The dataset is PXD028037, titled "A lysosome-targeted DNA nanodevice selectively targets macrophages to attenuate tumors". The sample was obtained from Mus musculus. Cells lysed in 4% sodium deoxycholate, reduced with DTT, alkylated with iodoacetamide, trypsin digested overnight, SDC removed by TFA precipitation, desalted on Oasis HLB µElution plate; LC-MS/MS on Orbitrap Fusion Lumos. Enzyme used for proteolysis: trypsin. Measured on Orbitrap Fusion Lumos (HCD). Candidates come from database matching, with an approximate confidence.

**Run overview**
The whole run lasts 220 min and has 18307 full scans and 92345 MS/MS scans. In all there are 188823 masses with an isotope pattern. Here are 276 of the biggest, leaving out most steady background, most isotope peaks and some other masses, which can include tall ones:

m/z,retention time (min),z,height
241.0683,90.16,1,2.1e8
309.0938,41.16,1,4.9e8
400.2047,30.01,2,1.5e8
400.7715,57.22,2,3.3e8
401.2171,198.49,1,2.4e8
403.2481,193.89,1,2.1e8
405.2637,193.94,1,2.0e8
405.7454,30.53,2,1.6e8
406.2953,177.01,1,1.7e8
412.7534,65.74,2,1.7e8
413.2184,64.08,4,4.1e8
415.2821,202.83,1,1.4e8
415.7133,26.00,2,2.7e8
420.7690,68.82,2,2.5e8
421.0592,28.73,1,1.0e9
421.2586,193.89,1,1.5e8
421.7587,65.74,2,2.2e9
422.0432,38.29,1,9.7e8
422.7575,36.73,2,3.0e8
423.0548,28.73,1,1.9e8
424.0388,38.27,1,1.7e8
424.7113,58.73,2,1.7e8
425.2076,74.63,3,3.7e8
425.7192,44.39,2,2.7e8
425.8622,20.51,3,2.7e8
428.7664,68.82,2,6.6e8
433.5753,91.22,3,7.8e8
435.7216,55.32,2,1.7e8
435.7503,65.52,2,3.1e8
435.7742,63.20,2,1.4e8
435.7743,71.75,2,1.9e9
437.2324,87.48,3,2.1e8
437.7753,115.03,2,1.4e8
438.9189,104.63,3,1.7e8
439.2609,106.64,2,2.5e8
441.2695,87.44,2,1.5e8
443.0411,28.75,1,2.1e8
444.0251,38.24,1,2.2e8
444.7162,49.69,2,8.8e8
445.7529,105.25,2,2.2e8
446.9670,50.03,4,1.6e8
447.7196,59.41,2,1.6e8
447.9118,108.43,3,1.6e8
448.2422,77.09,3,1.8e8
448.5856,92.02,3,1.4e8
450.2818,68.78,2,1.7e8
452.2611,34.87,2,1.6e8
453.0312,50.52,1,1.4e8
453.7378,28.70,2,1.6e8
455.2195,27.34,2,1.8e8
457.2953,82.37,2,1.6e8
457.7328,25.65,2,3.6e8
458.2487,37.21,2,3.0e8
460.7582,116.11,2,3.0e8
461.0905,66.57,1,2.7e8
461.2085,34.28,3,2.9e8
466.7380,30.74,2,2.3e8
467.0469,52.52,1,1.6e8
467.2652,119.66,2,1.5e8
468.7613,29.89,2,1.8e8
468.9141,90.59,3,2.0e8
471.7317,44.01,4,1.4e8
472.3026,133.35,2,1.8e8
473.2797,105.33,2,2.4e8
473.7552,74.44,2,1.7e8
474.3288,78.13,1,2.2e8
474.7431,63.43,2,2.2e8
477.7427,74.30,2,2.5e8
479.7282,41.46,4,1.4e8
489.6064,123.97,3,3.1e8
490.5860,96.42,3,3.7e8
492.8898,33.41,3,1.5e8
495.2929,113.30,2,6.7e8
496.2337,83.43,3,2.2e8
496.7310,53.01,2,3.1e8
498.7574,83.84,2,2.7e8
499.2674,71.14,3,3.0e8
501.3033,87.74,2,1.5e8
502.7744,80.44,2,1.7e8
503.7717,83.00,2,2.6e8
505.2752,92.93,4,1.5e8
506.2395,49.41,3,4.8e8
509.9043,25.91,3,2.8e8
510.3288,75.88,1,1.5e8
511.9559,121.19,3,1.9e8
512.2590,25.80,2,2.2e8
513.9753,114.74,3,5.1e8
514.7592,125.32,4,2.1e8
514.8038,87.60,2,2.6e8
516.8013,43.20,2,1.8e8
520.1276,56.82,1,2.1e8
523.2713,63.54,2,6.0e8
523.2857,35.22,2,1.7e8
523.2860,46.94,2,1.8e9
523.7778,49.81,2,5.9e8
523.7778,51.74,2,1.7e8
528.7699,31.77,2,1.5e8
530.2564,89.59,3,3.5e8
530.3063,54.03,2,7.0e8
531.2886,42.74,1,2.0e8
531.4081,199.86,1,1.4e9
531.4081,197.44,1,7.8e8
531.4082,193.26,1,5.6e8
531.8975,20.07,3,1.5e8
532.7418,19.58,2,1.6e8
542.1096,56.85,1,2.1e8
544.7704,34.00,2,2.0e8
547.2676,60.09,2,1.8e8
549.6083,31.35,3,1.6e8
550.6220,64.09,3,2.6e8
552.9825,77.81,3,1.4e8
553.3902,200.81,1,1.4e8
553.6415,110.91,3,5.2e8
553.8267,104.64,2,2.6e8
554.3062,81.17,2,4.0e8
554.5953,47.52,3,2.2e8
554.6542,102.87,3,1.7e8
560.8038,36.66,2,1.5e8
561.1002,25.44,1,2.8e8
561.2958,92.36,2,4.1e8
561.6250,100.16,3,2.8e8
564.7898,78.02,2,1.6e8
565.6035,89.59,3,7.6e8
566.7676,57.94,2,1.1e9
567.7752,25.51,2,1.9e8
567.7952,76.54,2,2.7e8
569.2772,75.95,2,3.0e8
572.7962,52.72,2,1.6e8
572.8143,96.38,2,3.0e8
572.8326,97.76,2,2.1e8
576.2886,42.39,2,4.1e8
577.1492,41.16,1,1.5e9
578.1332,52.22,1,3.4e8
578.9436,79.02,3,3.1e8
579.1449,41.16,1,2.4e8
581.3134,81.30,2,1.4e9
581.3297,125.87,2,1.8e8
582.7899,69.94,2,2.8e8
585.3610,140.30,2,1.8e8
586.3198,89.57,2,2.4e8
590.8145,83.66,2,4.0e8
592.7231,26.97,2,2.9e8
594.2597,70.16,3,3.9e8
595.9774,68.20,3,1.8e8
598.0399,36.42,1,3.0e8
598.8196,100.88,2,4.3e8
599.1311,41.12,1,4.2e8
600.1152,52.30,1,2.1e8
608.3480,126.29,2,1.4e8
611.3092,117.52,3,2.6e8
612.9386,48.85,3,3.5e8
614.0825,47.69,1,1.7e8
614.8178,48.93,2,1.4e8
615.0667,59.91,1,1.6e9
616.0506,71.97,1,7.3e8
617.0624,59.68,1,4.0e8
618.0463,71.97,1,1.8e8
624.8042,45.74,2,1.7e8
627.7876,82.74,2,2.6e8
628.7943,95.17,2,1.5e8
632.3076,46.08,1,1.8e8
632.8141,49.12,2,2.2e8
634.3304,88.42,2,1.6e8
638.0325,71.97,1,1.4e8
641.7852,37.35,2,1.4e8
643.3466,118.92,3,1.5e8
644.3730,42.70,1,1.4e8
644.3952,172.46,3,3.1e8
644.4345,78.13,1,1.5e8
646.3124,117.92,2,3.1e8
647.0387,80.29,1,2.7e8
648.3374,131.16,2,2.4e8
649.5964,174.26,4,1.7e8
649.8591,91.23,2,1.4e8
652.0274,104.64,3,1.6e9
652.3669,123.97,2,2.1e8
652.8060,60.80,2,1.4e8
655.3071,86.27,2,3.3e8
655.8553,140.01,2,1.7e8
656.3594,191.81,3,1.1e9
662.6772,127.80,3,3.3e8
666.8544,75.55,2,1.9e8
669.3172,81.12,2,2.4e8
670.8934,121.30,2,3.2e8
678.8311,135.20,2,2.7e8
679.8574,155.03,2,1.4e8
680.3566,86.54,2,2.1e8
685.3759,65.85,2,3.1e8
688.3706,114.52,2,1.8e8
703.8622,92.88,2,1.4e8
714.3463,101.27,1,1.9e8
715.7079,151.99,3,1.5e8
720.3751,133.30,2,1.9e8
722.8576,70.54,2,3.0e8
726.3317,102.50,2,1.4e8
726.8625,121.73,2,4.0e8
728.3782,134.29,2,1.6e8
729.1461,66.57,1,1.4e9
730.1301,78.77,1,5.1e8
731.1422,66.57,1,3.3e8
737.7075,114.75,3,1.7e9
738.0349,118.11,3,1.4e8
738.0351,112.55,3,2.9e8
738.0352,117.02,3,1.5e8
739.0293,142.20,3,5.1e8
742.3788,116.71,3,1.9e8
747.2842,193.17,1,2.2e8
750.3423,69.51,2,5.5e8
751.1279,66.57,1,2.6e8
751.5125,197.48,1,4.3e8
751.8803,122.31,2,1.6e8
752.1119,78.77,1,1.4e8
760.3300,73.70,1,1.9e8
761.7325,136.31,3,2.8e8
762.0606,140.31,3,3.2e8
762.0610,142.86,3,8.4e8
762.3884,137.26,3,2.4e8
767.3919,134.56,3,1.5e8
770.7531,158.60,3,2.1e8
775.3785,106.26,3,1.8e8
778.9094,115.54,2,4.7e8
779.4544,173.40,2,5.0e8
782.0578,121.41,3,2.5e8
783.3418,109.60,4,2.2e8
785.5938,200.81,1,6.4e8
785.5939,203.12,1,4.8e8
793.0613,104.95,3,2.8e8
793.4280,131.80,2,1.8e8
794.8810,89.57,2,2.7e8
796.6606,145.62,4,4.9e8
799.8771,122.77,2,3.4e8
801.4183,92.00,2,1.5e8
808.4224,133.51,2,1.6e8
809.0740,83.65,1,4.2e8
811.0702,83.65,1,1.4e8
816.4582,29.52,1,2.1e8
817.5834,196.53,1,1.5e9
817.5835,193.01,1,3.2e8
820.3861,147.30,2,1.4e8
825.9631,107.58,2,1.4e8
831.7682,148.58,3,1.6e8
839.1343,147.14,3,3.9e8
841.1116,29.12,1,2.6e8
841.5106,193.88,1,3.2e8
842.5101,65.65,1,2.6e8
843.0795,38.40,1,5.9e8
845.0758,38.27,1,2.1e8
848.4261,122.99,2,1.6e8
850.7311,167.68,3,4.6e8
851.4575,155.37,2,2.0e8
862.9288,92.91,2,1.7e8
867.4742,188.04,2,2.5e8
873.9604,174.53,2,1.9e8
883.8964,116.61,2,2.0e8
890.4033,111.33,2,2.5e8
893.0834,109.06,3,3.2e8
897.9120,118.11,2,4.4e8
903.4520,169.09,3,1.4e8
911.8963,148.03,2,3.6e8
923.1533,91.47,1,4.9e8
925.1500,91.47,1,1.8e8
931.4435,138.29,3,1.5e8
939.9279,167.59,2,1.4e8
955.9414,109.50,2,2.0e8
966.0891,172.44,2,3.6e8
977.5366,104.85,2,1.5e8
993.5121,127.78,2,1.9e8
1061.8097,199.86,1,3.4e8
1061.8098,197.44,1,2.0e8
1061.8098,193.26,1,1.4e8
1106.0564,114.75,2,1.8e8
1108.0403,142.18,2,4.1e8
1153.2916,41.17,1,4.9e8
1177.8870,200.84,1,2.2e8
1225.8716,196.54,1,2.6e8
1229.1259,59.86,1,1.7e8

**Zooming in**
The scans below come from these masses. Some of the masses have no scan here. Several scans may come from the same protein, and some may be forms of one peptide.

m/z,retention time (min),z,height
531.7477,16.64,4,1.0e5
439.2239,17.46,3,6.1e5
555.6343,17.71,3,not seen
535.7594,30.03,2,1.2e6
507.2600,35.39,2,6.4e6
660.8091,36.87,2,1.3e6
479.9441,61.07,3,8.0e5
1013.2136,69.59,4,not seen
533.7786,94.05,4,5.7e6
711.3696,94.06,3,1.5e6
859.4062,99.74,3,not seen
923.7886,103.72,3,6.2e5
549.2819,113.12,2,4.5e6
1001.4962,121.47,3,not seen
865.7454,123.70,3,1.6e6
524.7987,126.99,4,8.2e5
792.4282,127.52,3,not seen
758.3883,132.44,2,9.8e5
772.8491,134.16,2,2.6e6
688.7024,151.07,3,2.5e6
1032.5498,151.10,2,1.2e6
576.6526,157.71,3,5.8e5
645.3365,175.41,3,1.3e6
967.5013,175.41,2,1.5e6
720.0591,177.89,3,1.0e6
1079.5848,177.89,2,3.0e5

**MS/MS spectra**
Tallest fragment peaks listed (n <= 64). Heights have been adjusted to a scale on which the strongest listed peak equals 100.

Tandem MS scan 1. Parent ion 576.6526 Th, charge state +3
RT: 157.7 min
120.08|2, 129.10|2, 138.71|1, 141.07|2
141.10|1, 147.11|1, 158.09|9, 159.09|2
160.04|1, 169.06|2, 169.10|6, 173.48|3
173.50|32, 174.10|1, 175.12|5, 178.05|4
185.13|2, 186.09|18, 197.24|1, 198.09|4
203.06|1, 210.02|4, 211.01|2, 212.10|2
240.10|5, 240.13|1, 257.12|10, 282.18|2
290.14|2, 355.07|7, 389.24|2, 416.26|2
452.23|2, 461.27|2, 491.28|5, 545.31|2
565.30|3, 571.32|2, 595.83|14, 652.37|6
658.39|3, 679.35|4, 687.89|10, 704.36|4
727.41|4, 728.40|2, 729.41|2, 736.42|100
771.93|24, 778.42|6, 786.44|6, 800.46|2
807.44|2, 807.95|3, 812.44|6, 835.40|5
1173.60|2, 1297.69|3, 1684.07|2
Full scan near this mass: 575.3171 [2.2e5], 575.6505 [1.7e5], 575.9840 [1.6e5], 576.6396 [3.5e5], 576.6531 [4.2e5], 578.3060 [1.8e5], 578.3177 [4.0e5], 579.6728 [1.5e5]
Assigned peaks: no assignments
Plausible peptides: no peptide assigned

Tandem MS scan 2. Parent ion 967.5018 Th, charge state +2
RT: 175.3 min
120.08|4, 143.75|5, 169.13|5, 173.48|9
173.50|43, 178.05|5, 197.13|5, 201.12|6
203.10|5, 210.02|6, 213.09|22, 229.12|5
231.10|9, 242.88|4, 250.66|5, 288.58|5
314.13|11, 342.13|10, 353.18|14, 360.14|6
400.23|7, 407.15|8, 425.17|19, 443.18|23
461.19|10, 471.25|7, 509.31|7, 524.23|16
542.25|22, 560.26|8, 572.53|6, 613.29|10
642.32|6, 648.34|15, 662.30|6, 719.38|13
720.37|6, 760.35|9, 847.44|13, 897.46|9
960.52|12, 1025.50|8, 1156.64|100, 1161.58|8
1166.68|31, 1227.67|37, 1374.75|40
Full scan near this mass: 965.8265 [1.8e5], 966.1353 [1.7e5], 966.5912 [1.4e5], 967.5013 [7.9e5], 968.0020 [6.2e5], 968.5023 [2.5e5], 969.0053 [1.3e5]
Assigned peaks: 120.08 imm F, 169.13 internal-PV-CO, 197.13 internal-PV, 201.12 internal-TV, 203.10 a2, 213.09 b2-H2O, 231.10 b2, 342.13 b3-H2O, 360.14 b3, 443.18 b4-H2O, 461.19 b4, 509.31 internal-PVIQA, 542.25 b5-H2O, 560.26 b5, 648.34 y6, 719.38 y7, 760.35 b7-H2O, 847.44 y8, 960.52 y9, 1156.64 y11, 1227.67 y12, 1374.75 y13
Plausible peptides:
  ETETVFAPVIQAGMEALK | high
Source protein: SEC24 homolog C, COPII coat complex component (Sec24c, G3X972)

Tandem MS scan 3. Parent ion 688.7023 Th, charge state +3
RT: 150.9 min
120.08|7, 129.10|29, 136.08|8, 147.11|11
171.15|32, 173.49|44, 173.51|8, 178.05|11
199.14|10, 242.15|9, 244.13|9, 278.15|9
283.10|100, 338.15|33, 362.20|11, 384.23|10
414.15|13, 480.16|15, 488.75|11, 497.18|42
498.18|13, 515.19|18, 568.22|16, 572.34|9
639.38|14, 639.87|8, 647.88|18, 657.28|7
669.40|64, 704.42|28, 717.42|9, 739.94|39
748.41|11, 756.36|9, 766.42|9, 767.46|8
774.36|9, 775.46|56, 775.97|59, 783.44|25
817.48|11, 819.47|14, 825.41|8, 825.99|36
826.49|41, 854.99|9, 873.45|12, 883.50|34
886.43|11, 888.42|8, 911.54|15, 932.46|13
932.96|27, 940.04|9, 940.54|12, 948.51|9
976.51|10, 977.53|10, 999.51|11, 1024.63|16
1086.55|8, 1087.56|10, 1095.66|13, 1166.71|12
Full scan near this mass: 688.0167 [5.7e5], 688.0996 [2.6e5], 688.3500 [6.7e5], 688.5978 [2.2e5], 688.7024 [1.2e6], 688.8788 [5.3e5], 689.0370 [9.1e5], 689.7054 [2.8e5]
Assigned peaks: 129.10 y1-H2O, 147.11 y1, 242.15 internal-LQ, 244.13 internal-TAA, 283.10 b3, 362.20 y3, 384.23 internal-AALQ, 414.15 b4, 497.18 b5-H2O, 498.18 b5-NH3, 515.19 b5, 568.22 b6-H2O, 572.34 y5, 639.38 y12-NH3^2+, 647.88 y12^2+, 657.28 b7, 669.40 y6, 704.42 y13^2+, 739.94 y14^2+, 766.42 y7-NH3, 775.46 y15^2+, 775.97 y15^2+ 13C, 783.44 y7, 817.48 y16-NH3^2+, 825.99 y16^2+, 826.49 y16^2+ 13C, 911.54 y8, 1024.63 y9, 1095.66 y10, 1166.71 y11
Plausible peptides:
  (-17.03)-QGNMTAALQAALKNPPINTK | high
Source protein: Actin-related protein 2/3 complex subunit 5 (Arpc5, Q9CPW4)

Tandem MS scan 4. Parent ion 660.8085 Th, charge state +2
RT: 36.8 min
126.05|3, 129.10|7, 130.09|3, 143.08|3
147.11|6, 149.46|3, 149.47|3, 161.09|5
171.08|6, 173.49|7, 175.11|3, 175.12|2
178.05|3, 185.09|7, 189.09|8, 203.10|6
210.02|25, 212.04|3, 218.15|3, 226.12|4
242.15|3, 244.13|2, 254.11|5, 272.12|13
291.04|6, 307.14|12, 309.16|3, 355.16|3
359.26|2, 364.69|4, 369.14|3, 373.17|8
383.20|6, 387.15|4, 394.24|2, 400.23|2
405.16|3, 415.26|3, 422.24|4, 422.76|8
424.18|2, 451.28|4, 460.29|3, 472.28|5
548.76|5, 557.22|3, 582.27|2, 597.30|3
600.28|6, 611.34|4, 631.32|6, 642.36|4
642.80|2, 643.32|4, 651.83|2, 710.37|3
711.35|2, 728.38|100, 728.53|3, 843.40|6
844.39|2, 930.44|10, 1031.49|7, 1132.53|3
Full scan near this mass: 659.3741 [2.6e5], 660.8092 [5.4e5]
Assigned peaks: 129.10 y1-H2O, 130.09 y1-NH3, 147.11 y1, 161.09 a2, 171.08 b2-H2O, 175.11 internal-TT-CO, 185.09 internal-TT-H2O, 189.09 b2, 203.10 internal-TT, 272.12 b3-H2O, 307.14 y2, 309.16 internal-PPN, 364.69 y6^2+, 373.17 b4-H2O, 405.16 internal-TTSD, 422.24 internal-PPNI, 424.18 internal-DPPN, 582.27 internal-PPNIC(+57.02), 631.32 y5, 711.35 y6-NH3, 728.38 y6, 843.40 y7, 930.44 y8, 1031.49 y9, 1132.53 y10
Plausible peptides:
  STTTSDPPNIC(+57.02)K | high
Source protein: Protein PRRC2C (Prrc2c, Q3TLH4)

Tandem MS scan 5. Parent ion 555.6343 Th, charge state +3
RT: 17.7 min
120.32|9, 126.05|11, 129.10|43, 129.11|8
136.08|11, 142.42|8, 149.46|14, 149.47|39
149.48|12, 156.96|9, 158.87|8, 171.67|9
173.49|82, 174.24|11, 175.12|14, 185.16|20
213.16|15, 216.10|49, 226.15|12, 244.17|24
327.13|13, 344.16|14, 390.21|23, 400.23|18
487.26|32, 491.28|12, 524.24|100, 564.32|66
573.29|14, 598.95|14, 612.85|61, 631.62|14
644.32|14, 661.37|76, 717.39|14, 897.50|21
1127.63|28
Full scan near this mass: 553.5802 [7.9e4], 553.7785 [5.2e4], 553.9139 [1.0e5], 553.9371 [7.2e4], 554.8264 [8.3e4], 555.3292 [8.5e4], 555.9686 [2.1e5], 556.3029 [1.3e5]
Assigned peaks: 129.10 y1-H2O, 216.10 b2, 226.15 y2-H2O, 244.17 y2, 327.13 b3-NH3, 344.16 b3, 564.32 y10^2+, 612.85 y11^2+, 661.37 y12^2+, 1127.63 y10
Plausible peptides:
  SQQPPPPSHHLSKPK | fairly high
Source protein: Adenylate cyclase type 7 (Adcy7, P51829)

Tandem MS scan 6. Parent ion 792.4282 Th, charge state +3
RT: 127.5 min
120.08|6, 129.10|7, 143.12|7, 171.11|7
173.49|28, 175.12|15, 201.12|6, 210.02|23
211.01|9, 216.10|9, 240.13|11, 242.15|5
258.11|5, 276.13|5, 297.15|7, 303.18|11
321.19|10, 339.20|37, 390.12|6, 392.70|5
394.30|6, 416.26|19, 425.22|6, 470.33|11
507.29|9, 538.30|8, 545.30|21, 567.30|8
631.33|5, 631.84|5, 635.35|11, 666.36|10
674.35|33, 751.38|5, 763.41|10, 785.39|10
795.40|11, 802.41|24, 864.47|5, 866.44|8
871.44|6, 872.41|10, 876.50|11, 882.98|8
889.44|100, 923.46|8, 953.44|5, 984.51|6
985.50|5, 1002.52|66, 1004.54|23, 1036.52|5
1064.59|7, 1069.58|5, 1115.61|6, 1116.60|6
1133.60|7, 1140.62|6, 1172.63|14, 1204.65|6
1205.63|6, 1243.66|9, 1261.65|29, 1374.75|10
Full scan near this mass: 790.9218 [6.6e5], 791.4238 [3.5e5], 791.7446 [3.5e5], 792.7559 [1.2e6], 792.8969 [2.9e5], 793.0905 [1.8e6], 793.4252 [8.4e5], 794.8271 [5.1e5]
Assigned peaks: no assignments
Plausible peptides: no peptide assigned

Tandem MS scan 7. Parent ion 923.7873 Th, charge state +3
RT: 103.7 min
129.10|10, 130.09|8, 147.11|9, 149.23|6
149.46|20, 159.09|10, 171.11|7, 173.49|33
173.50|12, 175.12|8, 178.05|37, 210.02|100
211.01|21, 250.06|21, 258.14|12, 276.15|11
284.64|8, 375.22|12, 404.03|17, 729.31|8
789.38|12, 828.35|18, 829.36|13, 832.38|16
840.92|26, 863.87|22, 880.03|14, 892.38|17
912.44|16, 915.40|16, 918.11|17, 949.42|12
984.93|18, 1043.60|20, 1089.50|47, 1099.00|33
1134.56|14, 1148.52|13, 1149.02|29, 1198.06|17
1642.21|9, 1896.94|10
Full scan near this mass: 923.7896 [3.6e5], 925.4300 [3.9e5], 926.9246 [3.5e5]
Assigned peaks: 129.10 y1-H2O, 130.09 y1-NH3, 147.11 y1, 159.09 imm W, 258.14 y2-H2O, 276.15 y2, 375.22 y3, 789.38 b7, 828.35 b14^2+, 840.92 y16^2+, 863.87 b15^2+, 892.38 b16^2+, 918.11 p-NH3^3+, 1043.60 y10, 1089.50 b9, 1099.00 b20^2+, 1148.52 b21^2+, 1149.02 b21^2+ 13C, 1198.06 b22^2+
Plausible peptides:
  MRGETTLWNPGC(+57.02)DHAGIATQVVVEK | fairly high
Source protein: Valine--tRNA ligase (Vars1, Q9Z1Q9)

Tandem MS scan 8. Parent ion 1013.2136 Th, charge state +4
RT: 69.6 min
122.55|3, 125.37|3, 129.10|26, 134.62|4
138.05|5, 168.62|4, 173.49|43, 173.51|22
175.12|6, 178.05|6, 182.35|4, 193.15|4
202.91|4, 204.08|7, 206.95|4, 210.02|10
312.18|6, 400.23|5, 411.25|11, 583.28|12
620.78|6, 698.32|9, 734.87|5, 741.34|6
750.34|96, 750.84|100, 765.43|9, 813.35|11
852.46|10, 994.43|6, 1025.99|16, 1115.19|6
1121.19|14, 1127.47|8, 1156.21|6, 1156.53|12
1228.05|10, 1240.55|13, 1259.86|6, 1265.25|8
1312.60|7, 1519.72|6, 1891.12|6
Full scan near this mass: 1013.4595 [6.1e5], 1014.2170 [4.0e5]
Assigned peaks: 175.12 y1, 411.25 y3, 583.28 b6, 620.78 y11^2+, 698.32 y6, 813.35 y7, 994.43 y9-H2O, 1127.47 y10, 1156.21 y34^3+, 1240.55 y11
Plausible peptides:
  GAKPNDPGSAEAVEGSKPEEVGSEQGDSVLDAQDGDDHVR at M+1 | low
Source protein: DNA helicase B (Helb, Q6NVF4), if the peptide is right

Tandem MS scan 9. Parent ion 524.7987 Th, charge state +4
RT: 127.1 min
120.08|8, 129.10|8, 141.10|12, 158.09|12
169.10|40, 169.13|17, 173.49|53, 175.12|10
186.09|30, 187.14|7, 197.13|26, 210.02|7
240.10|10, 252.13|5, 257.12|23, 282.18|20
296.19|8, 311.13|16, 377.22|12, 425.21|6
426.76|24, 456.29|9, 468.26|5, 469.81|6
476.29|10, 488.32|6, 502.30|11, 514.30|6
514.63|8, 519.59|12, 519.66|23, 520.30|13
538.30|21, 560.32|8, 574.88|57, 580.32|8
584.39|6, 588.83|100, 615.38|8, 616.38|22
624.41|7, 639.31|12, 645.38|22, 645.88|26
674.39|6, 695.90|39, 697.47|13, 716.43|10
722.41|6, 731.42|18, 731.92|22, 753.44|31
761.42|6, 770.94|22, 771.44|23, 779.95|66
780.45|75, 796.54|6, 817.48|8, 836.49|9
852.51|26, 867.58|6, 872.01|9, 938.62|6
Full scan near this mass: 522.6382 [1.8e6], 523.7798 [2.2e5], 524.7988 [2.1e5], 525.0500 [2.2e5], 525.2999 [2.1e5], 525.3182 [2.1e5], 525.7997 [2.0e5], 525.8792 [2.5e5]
Assigned peaks: 158.09 a2, 175.12 y1, 186.09 b2, 240.10 b3-NH3, 257.12 b3, 282.18 internal-PAL, 425.21 b5, 468.26 y7^2+, 520.30 y14^3+, 538.30 b6, 560.32 y9^2+, 580.32 y10-NH3^2+, 588.83 y10^2+, 645.38 y11^2+, 645.88 y11^2+ 13C, 695.90 y12^2+, 722.41 y13-H2O^2+, 731.42 y13^2+, 731.92 y13^2+ 13C, 770.94 y14-H2O^2+, 771.44 y14-NH3^2+, 779.95 y14^2+, 780.45 y14^2+ 13C, 836.49 y15^2+, 872.01 y16^2+
Plausible peptides:
  NAAPALPATLGALEQLRHPR | high
Source protein: Procollagen galactosyltransferase 1 (Colgalt1, Q8K297)
Probably co-isolated: QAQVPLAAVIKPLAR [z=3] - 456.29 y4, 584.39 y5, 697.47 y6, 796.54 y7, 867.58 y8, 938.62 y9

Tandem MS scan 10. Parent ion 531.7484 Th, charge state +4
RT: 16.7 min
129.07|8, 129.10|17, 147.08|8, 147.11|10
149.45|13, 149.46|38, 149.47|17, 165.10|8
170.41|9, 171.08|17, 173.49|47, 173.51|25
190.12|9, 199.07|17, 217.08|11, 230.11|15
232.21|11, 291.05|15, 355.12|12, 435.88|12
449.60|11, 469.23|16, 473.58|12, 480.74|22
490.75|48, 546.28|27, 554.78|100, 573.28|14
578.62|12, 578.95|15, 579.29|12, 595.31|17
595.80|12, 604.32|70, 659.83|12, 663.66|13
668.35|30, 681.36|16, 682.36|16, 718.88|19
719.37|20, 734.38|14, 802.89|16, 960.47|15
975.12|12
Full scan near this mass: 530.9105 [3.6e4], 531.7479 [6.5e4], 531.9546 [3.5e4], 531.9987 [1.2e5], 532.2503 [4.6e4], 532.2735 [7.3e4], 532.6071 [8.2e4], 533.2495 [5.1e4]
Assigned peaks: 129.10 y1-H2O, 147.11 y1, 199.07 b2-H2O, 217.08 b2, 480.74 y8^2+, 578.62 y15^3+, 578.95 y15^3+ 13C, 595.31 y10^2+, 681.36 y12^2+, 734.38 y6, 802.89 y14^2+, 960.47 y8
Plausible peptides:
  ESSSEDQTAKTPESTENRK | fairly high
Source protein: Protein PRRC2C (Prrc2c, Q3TLH4)

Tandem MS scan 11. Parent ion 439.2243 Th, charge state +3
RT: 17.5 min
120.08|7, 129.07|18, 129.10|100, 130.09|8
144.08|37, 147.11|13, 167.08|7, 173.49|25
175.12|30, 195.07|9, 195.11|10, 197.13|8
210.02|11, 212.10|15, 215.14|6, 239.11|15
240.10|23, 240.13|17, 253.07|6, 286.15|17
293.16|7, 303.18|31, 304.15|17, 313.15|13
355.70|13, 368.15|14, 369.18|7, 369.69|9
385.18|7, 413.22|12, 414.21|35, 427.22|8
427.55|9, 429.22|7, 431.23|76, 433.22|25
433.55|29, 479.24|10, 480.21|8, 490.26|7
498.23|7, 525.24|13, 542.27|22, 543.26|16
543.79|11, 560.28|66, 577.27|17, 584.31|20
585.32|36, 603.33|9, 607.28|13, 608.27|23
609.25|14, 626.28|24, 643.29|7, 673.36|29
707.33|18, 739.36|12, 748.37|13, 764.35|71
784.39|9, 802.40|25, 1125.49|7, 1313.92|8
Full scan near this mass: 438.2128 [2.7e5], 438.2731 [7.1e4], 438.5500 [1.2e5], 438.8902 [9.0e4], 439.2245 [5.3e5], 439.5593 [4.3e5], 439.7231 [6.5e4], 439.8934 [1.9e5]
Assigned peaks: 175.12 y1, 239.11 b2-H2O, 240.10 b2-NH3, 286.15 y2-NH3, 303.18 y2, 313.15 b5-H2O^2+, 368.15 b3-H2O, 369.69 b6-H2O^2+, 413.22 y3-H2O, 414.21 y3-NH3, 431.23 y3, 433.22 p-H2O^3+, 433.55 p-NH3^3+, 542.27 y4-H2O, 560.28 y4, 626.28 b5-NH3, 673.36 y5, 739.36 b6-NH3, 784.39 y6-H2O, 802.40 y6
Plausible peptides:
  QQEKELEQQR | high
Source protein: Protein PRRC2C (Prrc2c, Q3TLH4)

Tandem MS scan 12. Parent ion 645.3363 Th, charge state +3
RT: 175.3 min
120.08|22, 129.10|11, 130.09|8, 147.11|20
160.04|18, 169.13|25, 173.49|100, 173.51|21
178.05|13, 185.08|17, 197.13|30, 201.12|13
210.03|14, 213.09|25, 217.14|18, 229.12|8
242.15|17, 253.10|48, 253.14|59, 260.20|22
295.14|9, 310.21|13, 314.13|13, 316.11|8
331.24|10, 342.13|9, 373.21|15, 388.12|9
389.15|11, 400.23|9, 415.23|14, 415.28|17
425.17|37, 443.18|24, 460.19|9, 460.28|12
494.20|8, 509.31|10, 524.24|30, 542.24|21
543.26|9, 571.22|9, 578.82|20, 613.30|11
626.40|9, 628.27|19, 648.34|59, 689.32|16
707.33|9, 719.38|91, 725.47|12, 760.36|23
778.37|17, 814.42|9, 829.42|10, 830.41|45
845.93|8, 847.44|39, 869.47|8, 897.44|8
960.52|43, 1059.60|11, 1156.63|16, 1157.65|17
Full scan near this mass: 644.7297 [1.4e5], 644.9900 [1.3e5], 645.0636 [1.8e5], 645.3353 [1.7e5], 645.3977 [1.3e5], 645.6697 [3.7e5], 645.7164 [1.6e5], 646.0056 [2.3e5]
The same neutral mass as scan 2, in a different charge state and at about the same time. Recurring here: scan 2's y6, y7, y8, y9 and y11.
Assigned peaks: 120.08 imm F, 129.10 y1-H2O, 130.09 y1-NH3, 147.11 y1, 169.13 internal-PV-CO, 197.13 internal-PV, 201.12 internal-TV, 213.09 b2-H2O, 242.15 internal-IQ, 260.20 y2, 310.21 internal-PVI, 331.24 y3, 342.13 b3-H2O, 443.18 b4-H2O, 460.28 y4, 509.31 internal-PVIQA, 542.24 b5-H2O, 578.82 y11^2+, 648.34 y6, 689.32 b6-H2O, 707.33 b6, 719.38 y7, 760.36 b7-H2O, 778.37 b7, 829.42 y8-H2O, 830.41 y8-NH3, 847.44 y8, 960.52 y9, 1059.60 y10, 1156.63 y11
Plausible peptides:
  ETETVFAPVIQAGMEALK | high
Source protein: SEC24 homolog C, COPII coat complex component (Sec24c, G3X972)

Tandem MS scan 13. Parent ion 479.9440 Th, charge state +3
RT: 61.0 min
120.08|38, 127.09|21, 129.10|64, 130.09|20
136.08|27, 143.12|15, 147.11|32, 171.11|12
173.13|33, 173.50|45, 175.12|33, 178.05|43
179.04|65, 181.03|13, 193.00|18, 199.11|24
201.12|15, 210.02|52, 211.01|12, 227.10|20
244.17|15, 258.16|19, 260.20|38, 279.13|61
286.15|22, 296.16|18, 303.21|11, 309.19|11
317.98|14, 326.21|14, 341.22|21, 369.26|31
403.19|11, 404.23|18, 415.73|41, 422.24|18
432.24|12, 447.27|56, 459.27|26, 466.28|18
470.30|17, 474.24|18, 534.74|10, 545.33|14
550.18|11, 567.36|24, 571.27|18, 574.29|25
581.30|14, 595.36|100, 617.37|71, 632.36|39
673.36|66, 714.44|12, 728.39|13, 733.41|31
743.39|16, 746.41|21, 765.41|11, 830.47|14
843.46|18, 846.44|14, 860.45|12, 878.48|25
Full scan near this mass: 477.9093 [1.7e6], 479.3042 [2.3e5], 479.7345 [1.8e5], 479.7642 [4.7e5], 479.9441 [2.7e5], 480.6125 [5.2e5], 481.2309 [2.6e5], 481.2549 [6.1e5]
Assigned peaks: 127.09 b2-NH3^2+, 175.12 y1, 303.21 y2, 309.19 y6^2+, 369.26 b3, 422.24 y8^2+, 447.27 y4, 567.36 a5, 595.36 b5, 617.37 y6, 632.36 b12^2+, 746.41 y7, 843.46 y8, 878.48 b8
Plausible peptides:
  LRVPEPEGLGSKR | high
Source protein: Isoform PLEC-1A of Plectin (Plec, Q9QXS1-3)

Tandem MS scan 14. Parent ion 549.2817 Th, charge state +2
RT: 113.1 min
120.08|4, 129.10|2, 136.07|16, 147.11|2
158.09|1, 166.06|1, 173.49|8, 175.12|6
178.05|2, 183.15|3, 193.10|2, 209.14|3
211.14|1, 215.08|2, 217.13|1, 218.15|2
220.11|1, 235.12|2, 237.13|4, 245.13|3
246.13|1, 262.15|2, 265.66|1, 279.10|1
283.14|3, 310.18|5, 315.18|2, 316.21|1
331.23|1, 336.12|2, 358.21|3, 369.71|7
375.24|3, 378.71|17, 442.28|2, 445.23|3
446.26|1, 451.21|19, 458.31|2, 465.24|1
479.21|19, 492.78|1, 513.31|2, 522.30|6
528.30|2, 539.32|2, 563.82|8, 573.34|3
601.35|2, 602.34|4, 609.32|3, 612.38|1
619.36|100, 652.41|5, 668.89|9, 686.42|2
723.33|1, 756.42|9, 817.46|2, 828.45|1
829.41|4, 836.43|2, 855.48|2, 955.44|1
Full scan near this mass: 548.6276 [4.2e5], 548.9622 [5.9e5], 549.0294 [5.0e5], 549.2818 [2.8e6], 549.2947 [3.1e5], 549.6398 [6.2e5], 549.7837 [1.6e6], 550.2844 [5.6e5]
Assigned peaks: 120.08 imm F, 158.09 y1-NH3, 175.12 y1, 209.14 internal-VH-CO, 215.08 a2, 235.12 internal-HP, 237.13 internal-VH, 245.13 y2-NH3, 262.15 y2, 310.18 y5^2+, 358.21 y3-NH3, 369.71 y6-H2O^2+, 375.24 y3, 378.71 y6^2+, 451.21 a4, 479.21 b4, 522.30 y4, 619.36 y5, 723.33 b6, 756.42 y6, 855.48 y7
Plausible peptides:
  C(+39.99)VVHPFLSR | medium
Source protein: Valine--tRNA ligase (Vars1, Q9Z1Q9), if the peptide is right

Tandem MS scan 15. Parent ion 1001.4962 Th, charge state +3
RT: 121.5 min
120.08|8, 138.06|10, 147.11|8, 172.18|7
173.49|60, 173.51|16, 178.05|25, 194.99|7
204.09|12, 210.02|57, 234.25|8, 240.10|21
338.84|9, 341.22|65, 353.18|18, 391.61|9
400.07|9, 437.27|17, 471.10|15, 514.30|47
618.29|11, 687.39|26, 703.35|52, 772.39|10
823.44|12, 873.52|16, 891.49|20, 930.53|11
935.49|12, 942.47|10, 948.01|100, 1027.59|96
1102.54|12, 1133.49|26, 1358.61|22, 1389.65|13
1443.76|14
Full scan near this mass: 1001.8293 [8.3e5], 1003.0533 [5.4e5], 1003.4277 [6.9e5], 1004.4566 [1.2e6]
Assigned peaks: 120.08 imm F, 147.11 y1, 341.22 y3, 437.27 y8^2+, 514.30 y10^2+, 618.29 internal-PTFGSQ, 873.52 y8, 930.53 y9, 935.49 y19^2+, 1027.59 y10, 1133.49 b10, 1358.61 b13
Plausible peptides:
  GPQPNYESPYPGAPTFGSQPGPPQPLPPK | fairly high
Source protein: SEC24 homolog C, COPII coat complex component (Sec24c, G3X972)

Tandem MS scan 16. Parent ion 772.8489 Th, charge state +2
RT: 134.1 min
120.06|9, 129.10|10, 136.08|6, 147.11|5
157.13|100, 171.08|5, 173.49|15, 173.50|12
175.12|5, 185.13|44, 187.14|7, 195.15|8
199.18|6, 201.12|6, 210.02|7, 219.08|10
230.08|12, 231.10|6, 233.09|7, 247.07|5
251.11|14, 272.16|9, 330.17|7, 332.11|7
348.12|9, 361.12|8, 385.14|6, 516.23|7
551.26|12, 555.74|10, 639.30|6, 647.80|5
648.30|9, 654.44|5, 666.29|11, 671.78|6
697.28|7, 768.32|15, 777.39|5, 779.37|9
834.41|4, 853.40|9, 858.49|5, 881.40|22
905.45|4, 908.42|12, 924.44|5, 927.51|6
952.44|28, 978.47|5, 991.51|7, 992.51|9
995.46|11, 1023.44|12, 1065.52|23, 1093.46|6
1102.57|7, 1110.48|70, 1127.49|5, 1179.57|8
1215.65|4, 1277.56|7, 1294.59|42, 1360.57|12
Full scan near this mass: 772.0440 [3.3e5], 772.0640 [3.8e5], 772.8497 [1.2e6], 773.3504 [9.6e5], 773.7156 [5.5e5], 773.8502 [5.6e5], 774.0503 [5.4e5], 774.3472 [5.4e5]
Assigned peaks: 120.06 y1, 157.13 a2, 185.13 b2, 201.12 internal-IS, 219.08 internal-DM-CO, 230.08 internal-ND, 233.09 y2-H2O, 247.07 internal-DM, 251.11 y2, 272.16 b3, 332.11 internal-SDE, 348.12 y3-H2O, 361.12 internal-NDM, 516.23 b5, 639.30 b12-NH3^2+, 647.80 b12^2+, 671.78 y12-H2O^2+, 853.40 a8, 881.40 b8, 924.44 a9, 952.44 b9, 1065.52 b10, 1179.57 b11, 1277.56 b12-NH3, 1294.59 b12, 1360.57 y12
Plausible peptides:
  AISDELDHALNDMT | high
Source protein: Tropomyosin alpha-3 chain (Tpm3, P21107)

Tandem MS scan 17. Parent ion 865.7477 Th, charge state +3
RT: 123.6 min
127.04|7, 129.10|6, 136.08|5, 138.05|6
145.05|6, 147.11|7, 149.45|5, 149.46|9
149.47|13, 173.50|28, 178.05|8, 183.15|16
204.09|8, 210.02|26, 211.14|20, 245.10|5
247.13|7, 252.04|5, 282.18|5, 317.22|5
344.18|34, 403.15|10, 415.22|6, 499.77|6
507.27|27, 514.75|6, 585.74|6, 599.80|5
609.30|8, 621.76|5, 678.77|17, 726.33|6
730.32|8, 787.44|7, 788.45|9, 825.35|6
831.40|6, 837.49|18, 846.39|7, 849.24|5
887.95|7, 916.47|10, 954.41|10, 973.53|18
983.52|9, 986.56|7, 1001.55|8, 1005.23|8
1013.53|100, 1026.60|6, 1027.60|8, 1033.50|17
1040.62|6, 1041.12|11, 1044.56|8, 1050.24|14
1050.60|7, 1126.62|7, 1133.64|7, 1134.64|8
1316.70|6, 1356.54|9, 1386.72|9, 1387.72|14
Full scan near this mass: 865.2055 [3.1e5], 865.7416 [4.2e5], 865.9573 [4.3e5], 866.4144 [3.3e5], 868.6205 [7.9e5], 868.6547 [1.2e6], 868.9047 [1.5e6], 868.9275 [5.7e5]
Assigned peaks: 344.18 internal-LET, 403.15 internal-TDAD, 507.27 y8^2+, 585.74 b10^2+, 678.77 b12^2+, 726.33 internal-PEQEEI, 787.44 y6, 825.35 b7, 916.47 y7, 954.41 b8, 1013.53 y8, 1126.62 y9, 1356.54 b12
Plausible peptides:
  MAEQHDLETDADLLPEQEEIIR | fairly high
Source protein: Proteasome adapter and scaffold protein ECM29 (Ecpas, Q6PDI5)

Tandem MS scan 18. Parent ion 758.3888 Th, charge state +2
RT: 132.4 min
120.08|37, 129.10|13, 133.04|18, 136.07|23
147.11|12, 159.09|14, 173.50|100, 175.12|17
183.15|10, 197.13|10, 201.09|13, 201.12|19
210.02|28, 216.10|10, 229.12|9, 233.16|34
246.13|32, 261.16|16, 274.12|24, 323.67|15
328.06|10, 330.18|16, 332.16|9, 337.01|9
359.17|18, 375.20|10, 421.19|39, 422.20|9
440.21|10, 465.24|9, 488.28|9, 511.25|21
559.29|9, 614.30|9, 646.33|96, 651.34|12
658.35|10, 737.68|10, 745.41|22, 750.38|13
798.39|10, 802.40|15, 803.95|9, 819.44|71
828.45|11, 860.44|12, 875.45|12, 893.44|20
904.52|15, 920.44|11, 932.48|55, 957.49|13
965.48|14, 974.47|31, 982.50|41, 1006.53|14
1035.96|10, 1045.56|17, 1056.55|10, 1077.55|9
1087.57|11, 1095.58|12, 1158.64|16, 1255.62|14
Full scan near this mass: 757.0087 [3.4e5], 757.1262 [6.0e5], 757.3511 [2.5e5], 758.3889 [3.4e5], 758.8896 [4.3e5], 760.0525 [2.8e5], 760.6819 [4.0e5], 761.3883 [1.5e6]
Assigned peaks: 120.08 imm F, 129.10 y1-H2O, 133.04 imm C(cam), 136.07 imm Y, 147.11 y1, 233.16 a2, 261.16 b2, 375.20 y3, 421.19 b3, 488.28 y4, 559.29 internal-PAYLN, 651.34 y5, 802.40 y7-NH3, 819.44 y7, 965.48 y8-NH3, 982.50 y8, 1095.58 y9, 1255.62 b10
Plausible peptides:
  FIC(+57.02)IYPAYLNNK | high
Source protein: Signal recognition particle 19 kDa protein (Srp19, Q9D104)

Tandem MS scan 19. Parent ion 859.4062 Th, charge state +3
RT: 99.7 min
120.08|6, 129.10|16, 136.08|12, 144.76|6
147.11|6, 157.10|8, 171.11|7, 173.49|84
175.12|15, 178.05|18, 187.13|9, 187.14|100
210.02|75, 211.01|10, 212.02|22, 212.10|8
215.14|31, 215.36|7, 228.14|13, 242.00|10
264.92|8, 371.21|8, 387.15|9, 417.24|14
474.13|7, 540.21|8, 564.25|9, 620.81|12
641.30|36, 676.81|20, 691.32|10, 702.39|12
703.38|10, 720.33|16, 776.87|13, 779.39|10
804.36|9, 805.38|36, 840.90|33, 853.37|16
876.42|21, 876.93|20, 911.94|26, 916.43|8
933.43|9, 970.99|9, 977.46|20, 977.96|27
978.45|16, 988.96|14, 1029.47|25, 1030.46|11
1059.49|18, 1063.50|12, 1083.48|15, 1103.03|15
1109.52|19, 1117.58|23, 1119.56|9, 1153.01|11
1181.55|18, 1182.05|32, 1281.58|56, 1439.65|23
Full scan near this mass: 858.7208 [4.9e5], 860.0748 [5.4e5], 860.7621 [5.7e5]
Assigned peaks: 136.08 imm Y, 171.11 internal-IG, 175.12 y1, 187.14 a2, 215.14 b2, 417.24 y3, 641.30 y11^2+, 676.81 y12^2+, 720.33 y13^2+, 776.87 y14^2+, 805.38 y15^2+, 840.90 y16^2+, 876.42 y17^2+, 911.94 y18^2+, 977.46 y19^2+, 977.96 y19^2+ 13C, 1109.52 y21^2+, 1119.56 b12-H2O, 1181.55 y23^2+, 1182.05 y23^2+ 13C, 1281.58 y11, 1439.65 y13
Plausible peptides:
  TIGSTYMAAAGLSAPSGHENQDLER | high
Source protein: Adenylate cyclase type 7 (Adcy7, P51829)

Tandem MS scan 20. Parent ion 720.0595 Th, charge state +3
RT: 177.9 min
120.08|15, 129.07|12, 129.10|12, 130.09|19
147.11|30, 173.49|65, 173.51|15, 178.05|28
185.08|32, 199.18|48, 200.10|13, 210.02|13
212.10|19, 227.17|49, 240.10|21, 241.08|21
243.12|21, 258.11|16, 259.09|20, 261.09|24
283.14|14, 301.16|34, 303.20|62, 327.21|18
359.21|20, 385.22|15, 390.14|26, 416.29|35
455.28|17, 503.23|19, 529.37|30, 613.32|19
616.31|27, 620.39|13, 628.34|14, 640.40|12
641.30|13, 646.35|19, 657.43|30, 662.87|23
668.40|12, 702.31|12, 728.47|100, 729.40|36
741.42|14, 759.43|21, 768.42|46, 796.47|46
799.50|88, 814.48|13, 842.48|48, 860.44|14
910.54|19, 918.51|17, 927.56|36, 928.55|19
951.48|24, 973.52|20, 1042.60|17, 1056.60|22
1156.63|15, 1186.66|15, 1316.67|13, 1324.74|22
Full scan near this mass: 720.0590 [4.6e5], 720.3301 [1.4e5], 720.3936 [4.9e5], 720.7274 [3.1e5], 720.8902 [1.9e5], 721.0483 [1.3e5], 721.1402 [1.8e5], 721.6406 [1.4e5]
Assigned peaks: 129.07 internal-GA, 129.10 y1-H2O, 130.09 y1-NH3, 147.11 y1, 199.18 a2, 200.10 internal-QA, 227.17 b2, 240.10 internal-EQ-H2O, 241.08 internal-EE-H2O, 258.11 internal-EQ, 259.09 internal-EE, 261.09 internal-ME, 303.20 y3, 416.29 y4, 529.37 y5, 640.40 y6-NH3, 657.43 y6, 728.47 y7, 729.40 b7, 799.50 y8, 814.48 a8, 842.48 b8, 910.54 y9-NH3, 927.56 y9, 973.52 b9, 1056.60 y10
Plausible peptides:
  ILLC(+57.02)TGAIMEEQAAQLLGVK | high
Source protein: EEF1A lysine methyltransferase 1 (Eef1akmt1, Q9CY45)
Probably co-isolated: IIGFGSALLEEVDPNPANFVGAGIIHTK [z=4] - 385.22 y3, 646.35 b7, 759.43 b8, 796.47 y8, 1042.60 y10, 1324.74 y13

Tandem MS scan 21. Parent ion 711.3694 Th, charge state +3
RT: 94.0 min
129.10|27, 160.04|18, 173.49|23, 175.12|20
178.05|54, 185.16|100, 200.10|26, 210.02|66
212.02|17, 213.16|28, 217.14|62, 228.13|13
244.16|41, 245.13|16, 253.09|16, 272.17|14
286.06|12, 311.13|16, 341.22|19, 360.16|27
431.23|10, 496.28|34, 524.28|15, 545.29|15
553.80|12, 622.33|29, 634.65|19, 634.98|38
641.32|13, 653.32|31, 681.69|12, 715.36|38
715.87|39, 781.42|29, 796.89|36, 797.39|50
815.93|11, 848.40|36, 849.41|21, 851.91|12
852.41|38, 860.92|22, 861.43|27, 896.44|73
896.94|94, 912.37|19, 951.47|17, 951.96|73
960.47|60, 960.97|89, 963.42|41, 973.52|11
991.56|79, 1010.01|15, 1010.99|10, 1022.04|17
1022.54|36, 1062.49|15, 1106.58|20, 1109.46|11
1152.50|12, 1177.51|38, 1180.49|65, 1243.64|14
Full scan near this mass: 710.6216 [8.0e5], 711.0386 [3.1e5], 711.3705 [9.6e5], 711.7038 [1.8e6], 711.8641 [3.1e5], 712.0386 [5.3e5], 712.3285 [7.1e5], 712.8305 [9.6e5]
Assigned peaks: 175.12 y1, 185.16 a2, 200.10 internal-QA, 213.16 b2, 228.13 internal-VQ, 253.09 internal-HD, 341.22 b3, 496.28 y8^2+, 524.28 y4, 553.80 y9^2+, 622.33 y10^2+, 653.32 y5, 715.36 y11^2+, 715.87 y11^2+ 13C, 781.42 y6, 796.89 y12^2+, 797.39 y12^2+ 13C, 852.41 y13-NH3^2+, 860.92 y13^2+, 861.43 y13^2+ 13C, 896.44 y14^2+, 896.94 y14^2+ 13C, 951.47 y15-H2O^2+, 951.96 y15-NH3^2+, 960.47 y15^2+, 960.97 y15^2+ 13C, 991.56 y8, 1010.01 y16^2+, 1106.58 y9, 1243.64 y10
Plausible peptides:
  LVQAQYWHDPIKESVYR | high
Source protein: Palmitoyl-protein thioesterase 1 (Ppt1, O88531)

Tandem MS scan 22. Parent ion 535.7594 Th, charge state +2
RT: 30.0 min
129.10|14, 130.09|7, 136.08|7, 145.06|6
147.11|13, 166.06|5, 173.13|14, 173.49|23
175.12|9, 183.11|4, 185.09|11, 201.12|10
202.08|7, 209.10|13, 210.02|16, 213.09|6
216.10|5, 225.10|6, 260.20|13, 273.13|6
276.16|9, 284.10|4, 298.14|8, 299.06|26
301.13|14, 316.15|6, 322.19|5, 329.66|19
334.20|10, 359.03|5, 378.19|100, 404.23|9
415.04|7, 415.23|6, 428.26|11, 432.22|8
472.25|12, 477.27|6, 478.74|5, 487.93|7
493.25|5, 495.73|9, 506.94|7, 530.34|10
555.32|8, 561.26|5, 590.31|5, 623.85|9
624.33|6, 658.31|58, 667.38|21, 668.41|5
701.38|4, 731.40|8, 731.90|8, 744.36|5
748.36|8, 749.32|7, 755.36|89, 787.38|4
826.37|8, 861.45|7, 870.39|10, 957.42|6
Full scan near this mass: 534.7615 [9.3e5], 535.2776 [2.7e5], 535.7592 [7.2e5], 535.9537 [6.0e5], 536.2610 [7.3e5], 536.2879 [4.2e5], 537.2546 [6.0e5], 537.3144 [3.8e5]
Assigned peaks: 173.13 a2, 175.12 y1, 183.11 b2-H2O, 185.09 internal-DP-CO, 201.12 b2, 213.09 internal-DP, 298.14 b3-H2O, 316.15 b3, 329.66 y6^2+, 378.19 y7^2+, 432.22 y4, 561.26 y5, 658.31 y6, 755.36 y7, 870.39 y8, 957.42 y9
Plausible peptides:
  LSDPPEEAGR | high
Source protein: COX assembly mitochondrial protein 2 homolog (Cmc2, Q8K199)

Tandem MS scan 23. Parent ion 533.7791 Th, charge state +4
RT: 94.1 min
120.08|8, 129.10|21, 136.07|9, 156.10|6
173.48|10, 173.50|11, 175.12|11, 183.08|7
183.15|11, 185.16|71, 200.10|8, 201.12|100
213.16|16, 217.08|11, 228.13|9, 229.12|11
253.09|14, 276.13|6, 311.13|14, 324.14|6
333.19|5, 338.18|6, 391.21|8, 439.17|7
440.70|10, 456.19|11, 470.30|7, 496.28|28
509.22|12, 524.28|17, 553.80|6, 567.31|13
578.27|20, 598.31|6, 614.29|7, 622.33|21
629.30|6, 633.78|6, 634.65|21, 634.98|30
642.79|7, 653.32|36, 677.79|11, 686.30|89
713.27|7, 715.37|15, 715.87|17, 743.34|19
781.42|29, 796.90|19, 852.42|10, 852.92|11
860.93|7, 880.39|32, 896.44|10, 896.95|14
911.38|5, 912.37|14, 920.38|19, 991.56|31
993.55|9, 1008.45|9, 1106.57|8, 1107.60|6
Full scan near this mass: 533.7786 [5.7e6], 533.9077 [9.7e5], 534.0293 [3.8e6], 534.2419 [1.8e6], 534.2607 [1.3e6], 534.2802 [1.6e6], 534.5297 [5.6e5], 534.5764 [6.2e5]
Same neutral mass as scan 21, at another charge and at about the same time. The peaks in common include that scan's y8, y8^2+, y9^2+, y10^2+, y11^2+, y12^2+, y13^2+ and y14^2+.
Assigned peaks: 136.07 imm Y, 175.12 y1, 185.16 a2, 213.16 b2, 338.18 y2, 391.21 y6^2+, 439.17 internal-WHD, 496.28 y8^2+, 524.28 y4, 553.80 y9^2+, 622.33 y10^2+, 653.32 y5, 715.37 y11^2+, 715.87 y11^2+ 13C, 781.42 y6, 796.90 y12^2+, 852.42 y13-NH3^2+, 852.92 y13-NH3^2+ 13C, 860.93 y13^2+, 896.44 y14^2+, 896.95 y14^2+ 13C, 991.56 y8
Plausible peptides:
  LVQAQYWHDPIKESVYR | high
Source protein: Palmitoyl-protein thioesterase 1 (Ppt1, O88531)
Probably co-isolated: DISEFQHEEFYR [z=3] - 229.12 b2, 614.29 y4, 743.34 y5, 880.39 y6, 1008.45 y7

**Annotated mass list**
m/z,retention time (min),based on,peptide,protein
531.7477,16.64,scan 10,ESSSEDQTAKTPESTENRK,Prrc2c
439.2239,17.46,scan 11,QQEKELEQQR,Prrc2c
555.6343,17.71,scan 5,SQQPPPPSHHLSKPK,Adcy7
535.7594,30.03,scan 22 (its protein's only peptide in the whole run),LSDPPEEAGR,Cmc2 (rests on one peptide)
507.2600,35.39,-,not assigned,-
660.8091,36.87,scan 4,STTTSDPPNIC(+57.02)K,Prrc2c
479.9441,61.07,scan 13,LRVPEPEGLGSKR,Plec
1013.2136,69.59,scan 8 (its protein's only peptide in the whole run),GAKPNDPGSAEAVEGSKPEEVGSEQGDSVLDAQDGDDHVR at M+1 (uncertain),"Helb, if the peptide is right (rests on one peptide)"
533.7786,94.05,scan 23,LVQAQYWHDPIKESVYR,Ppt1
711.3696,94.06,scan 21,LVQAQYWHDPIKESVYR,Ppt1
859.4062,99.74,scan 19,TIGSTYMAAAGLSAPSGHENQDLER,Adcy7
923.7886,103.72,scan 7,MRGETTLWNPGC(+57.02)DHAGIATQVVVEK,Vars1
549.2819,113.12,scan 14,C(+39.99)VVHPFLSR (uncertain),"Vars1, if the peptide is right"
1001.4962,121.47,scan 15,GPQPNYESPYPGAPTFGSQPGPPQPLPPK,Sec24c
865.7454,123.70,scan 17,MAEQHDLETDADLLPEQEEIIR,Ecpas
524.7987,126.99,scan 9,NAAPALPATLGALEQLRHPR,Colgalt1
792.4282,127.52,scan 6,not assigned,-
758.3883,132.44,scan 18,FIC(+57.02)IYPAYLNNK,Srp19
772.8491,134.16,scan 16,AISDELDHALNDMT,Tpm3
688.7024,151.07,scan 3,(-17.03)-QGNMTAALQAALKNPPINTK,Arpc5
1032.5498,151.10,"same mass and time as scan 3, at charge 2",(-17.03)-QGNMTAALQAALKNPPINTK,Arpc5
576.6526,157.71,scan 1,not assigned,-
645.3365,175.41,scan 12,ETETVFAPVIQAGMEALK,Sec24c
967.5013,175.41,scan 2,ETETVFAPVIQAGMEALK,Sec24c
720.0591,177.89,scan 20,ILLC(+57.02)TGAIMEEQAAQLLGVK,Eef1akmt1
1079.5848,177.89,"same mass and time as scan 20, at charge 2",ILLC(+57.02)TGAIMEEQAAQLLGVK,Eef1akmt1

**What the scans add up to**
- Scans 2, 12 and 15: 2 peptides of SEC24 homolog C, COPII coat complex component (Sec24c, G3X972). These scans cover residues 293-321 and 616-633 of its 1096 residues.
- Scans 4, 10 and 11: 3 peptides of Protein PRRC2C (Prrc2c, Q3TLH4). These scans cover residues 348-366, 541-550 and 2282-2293 of its 2846 residues.
- Scans 5 and 19: 2 peptides of Adenylate cyclase type 7 (Adcy7, P51829). These scans cover residues 459-473 and 951-975 of its 1099 residues.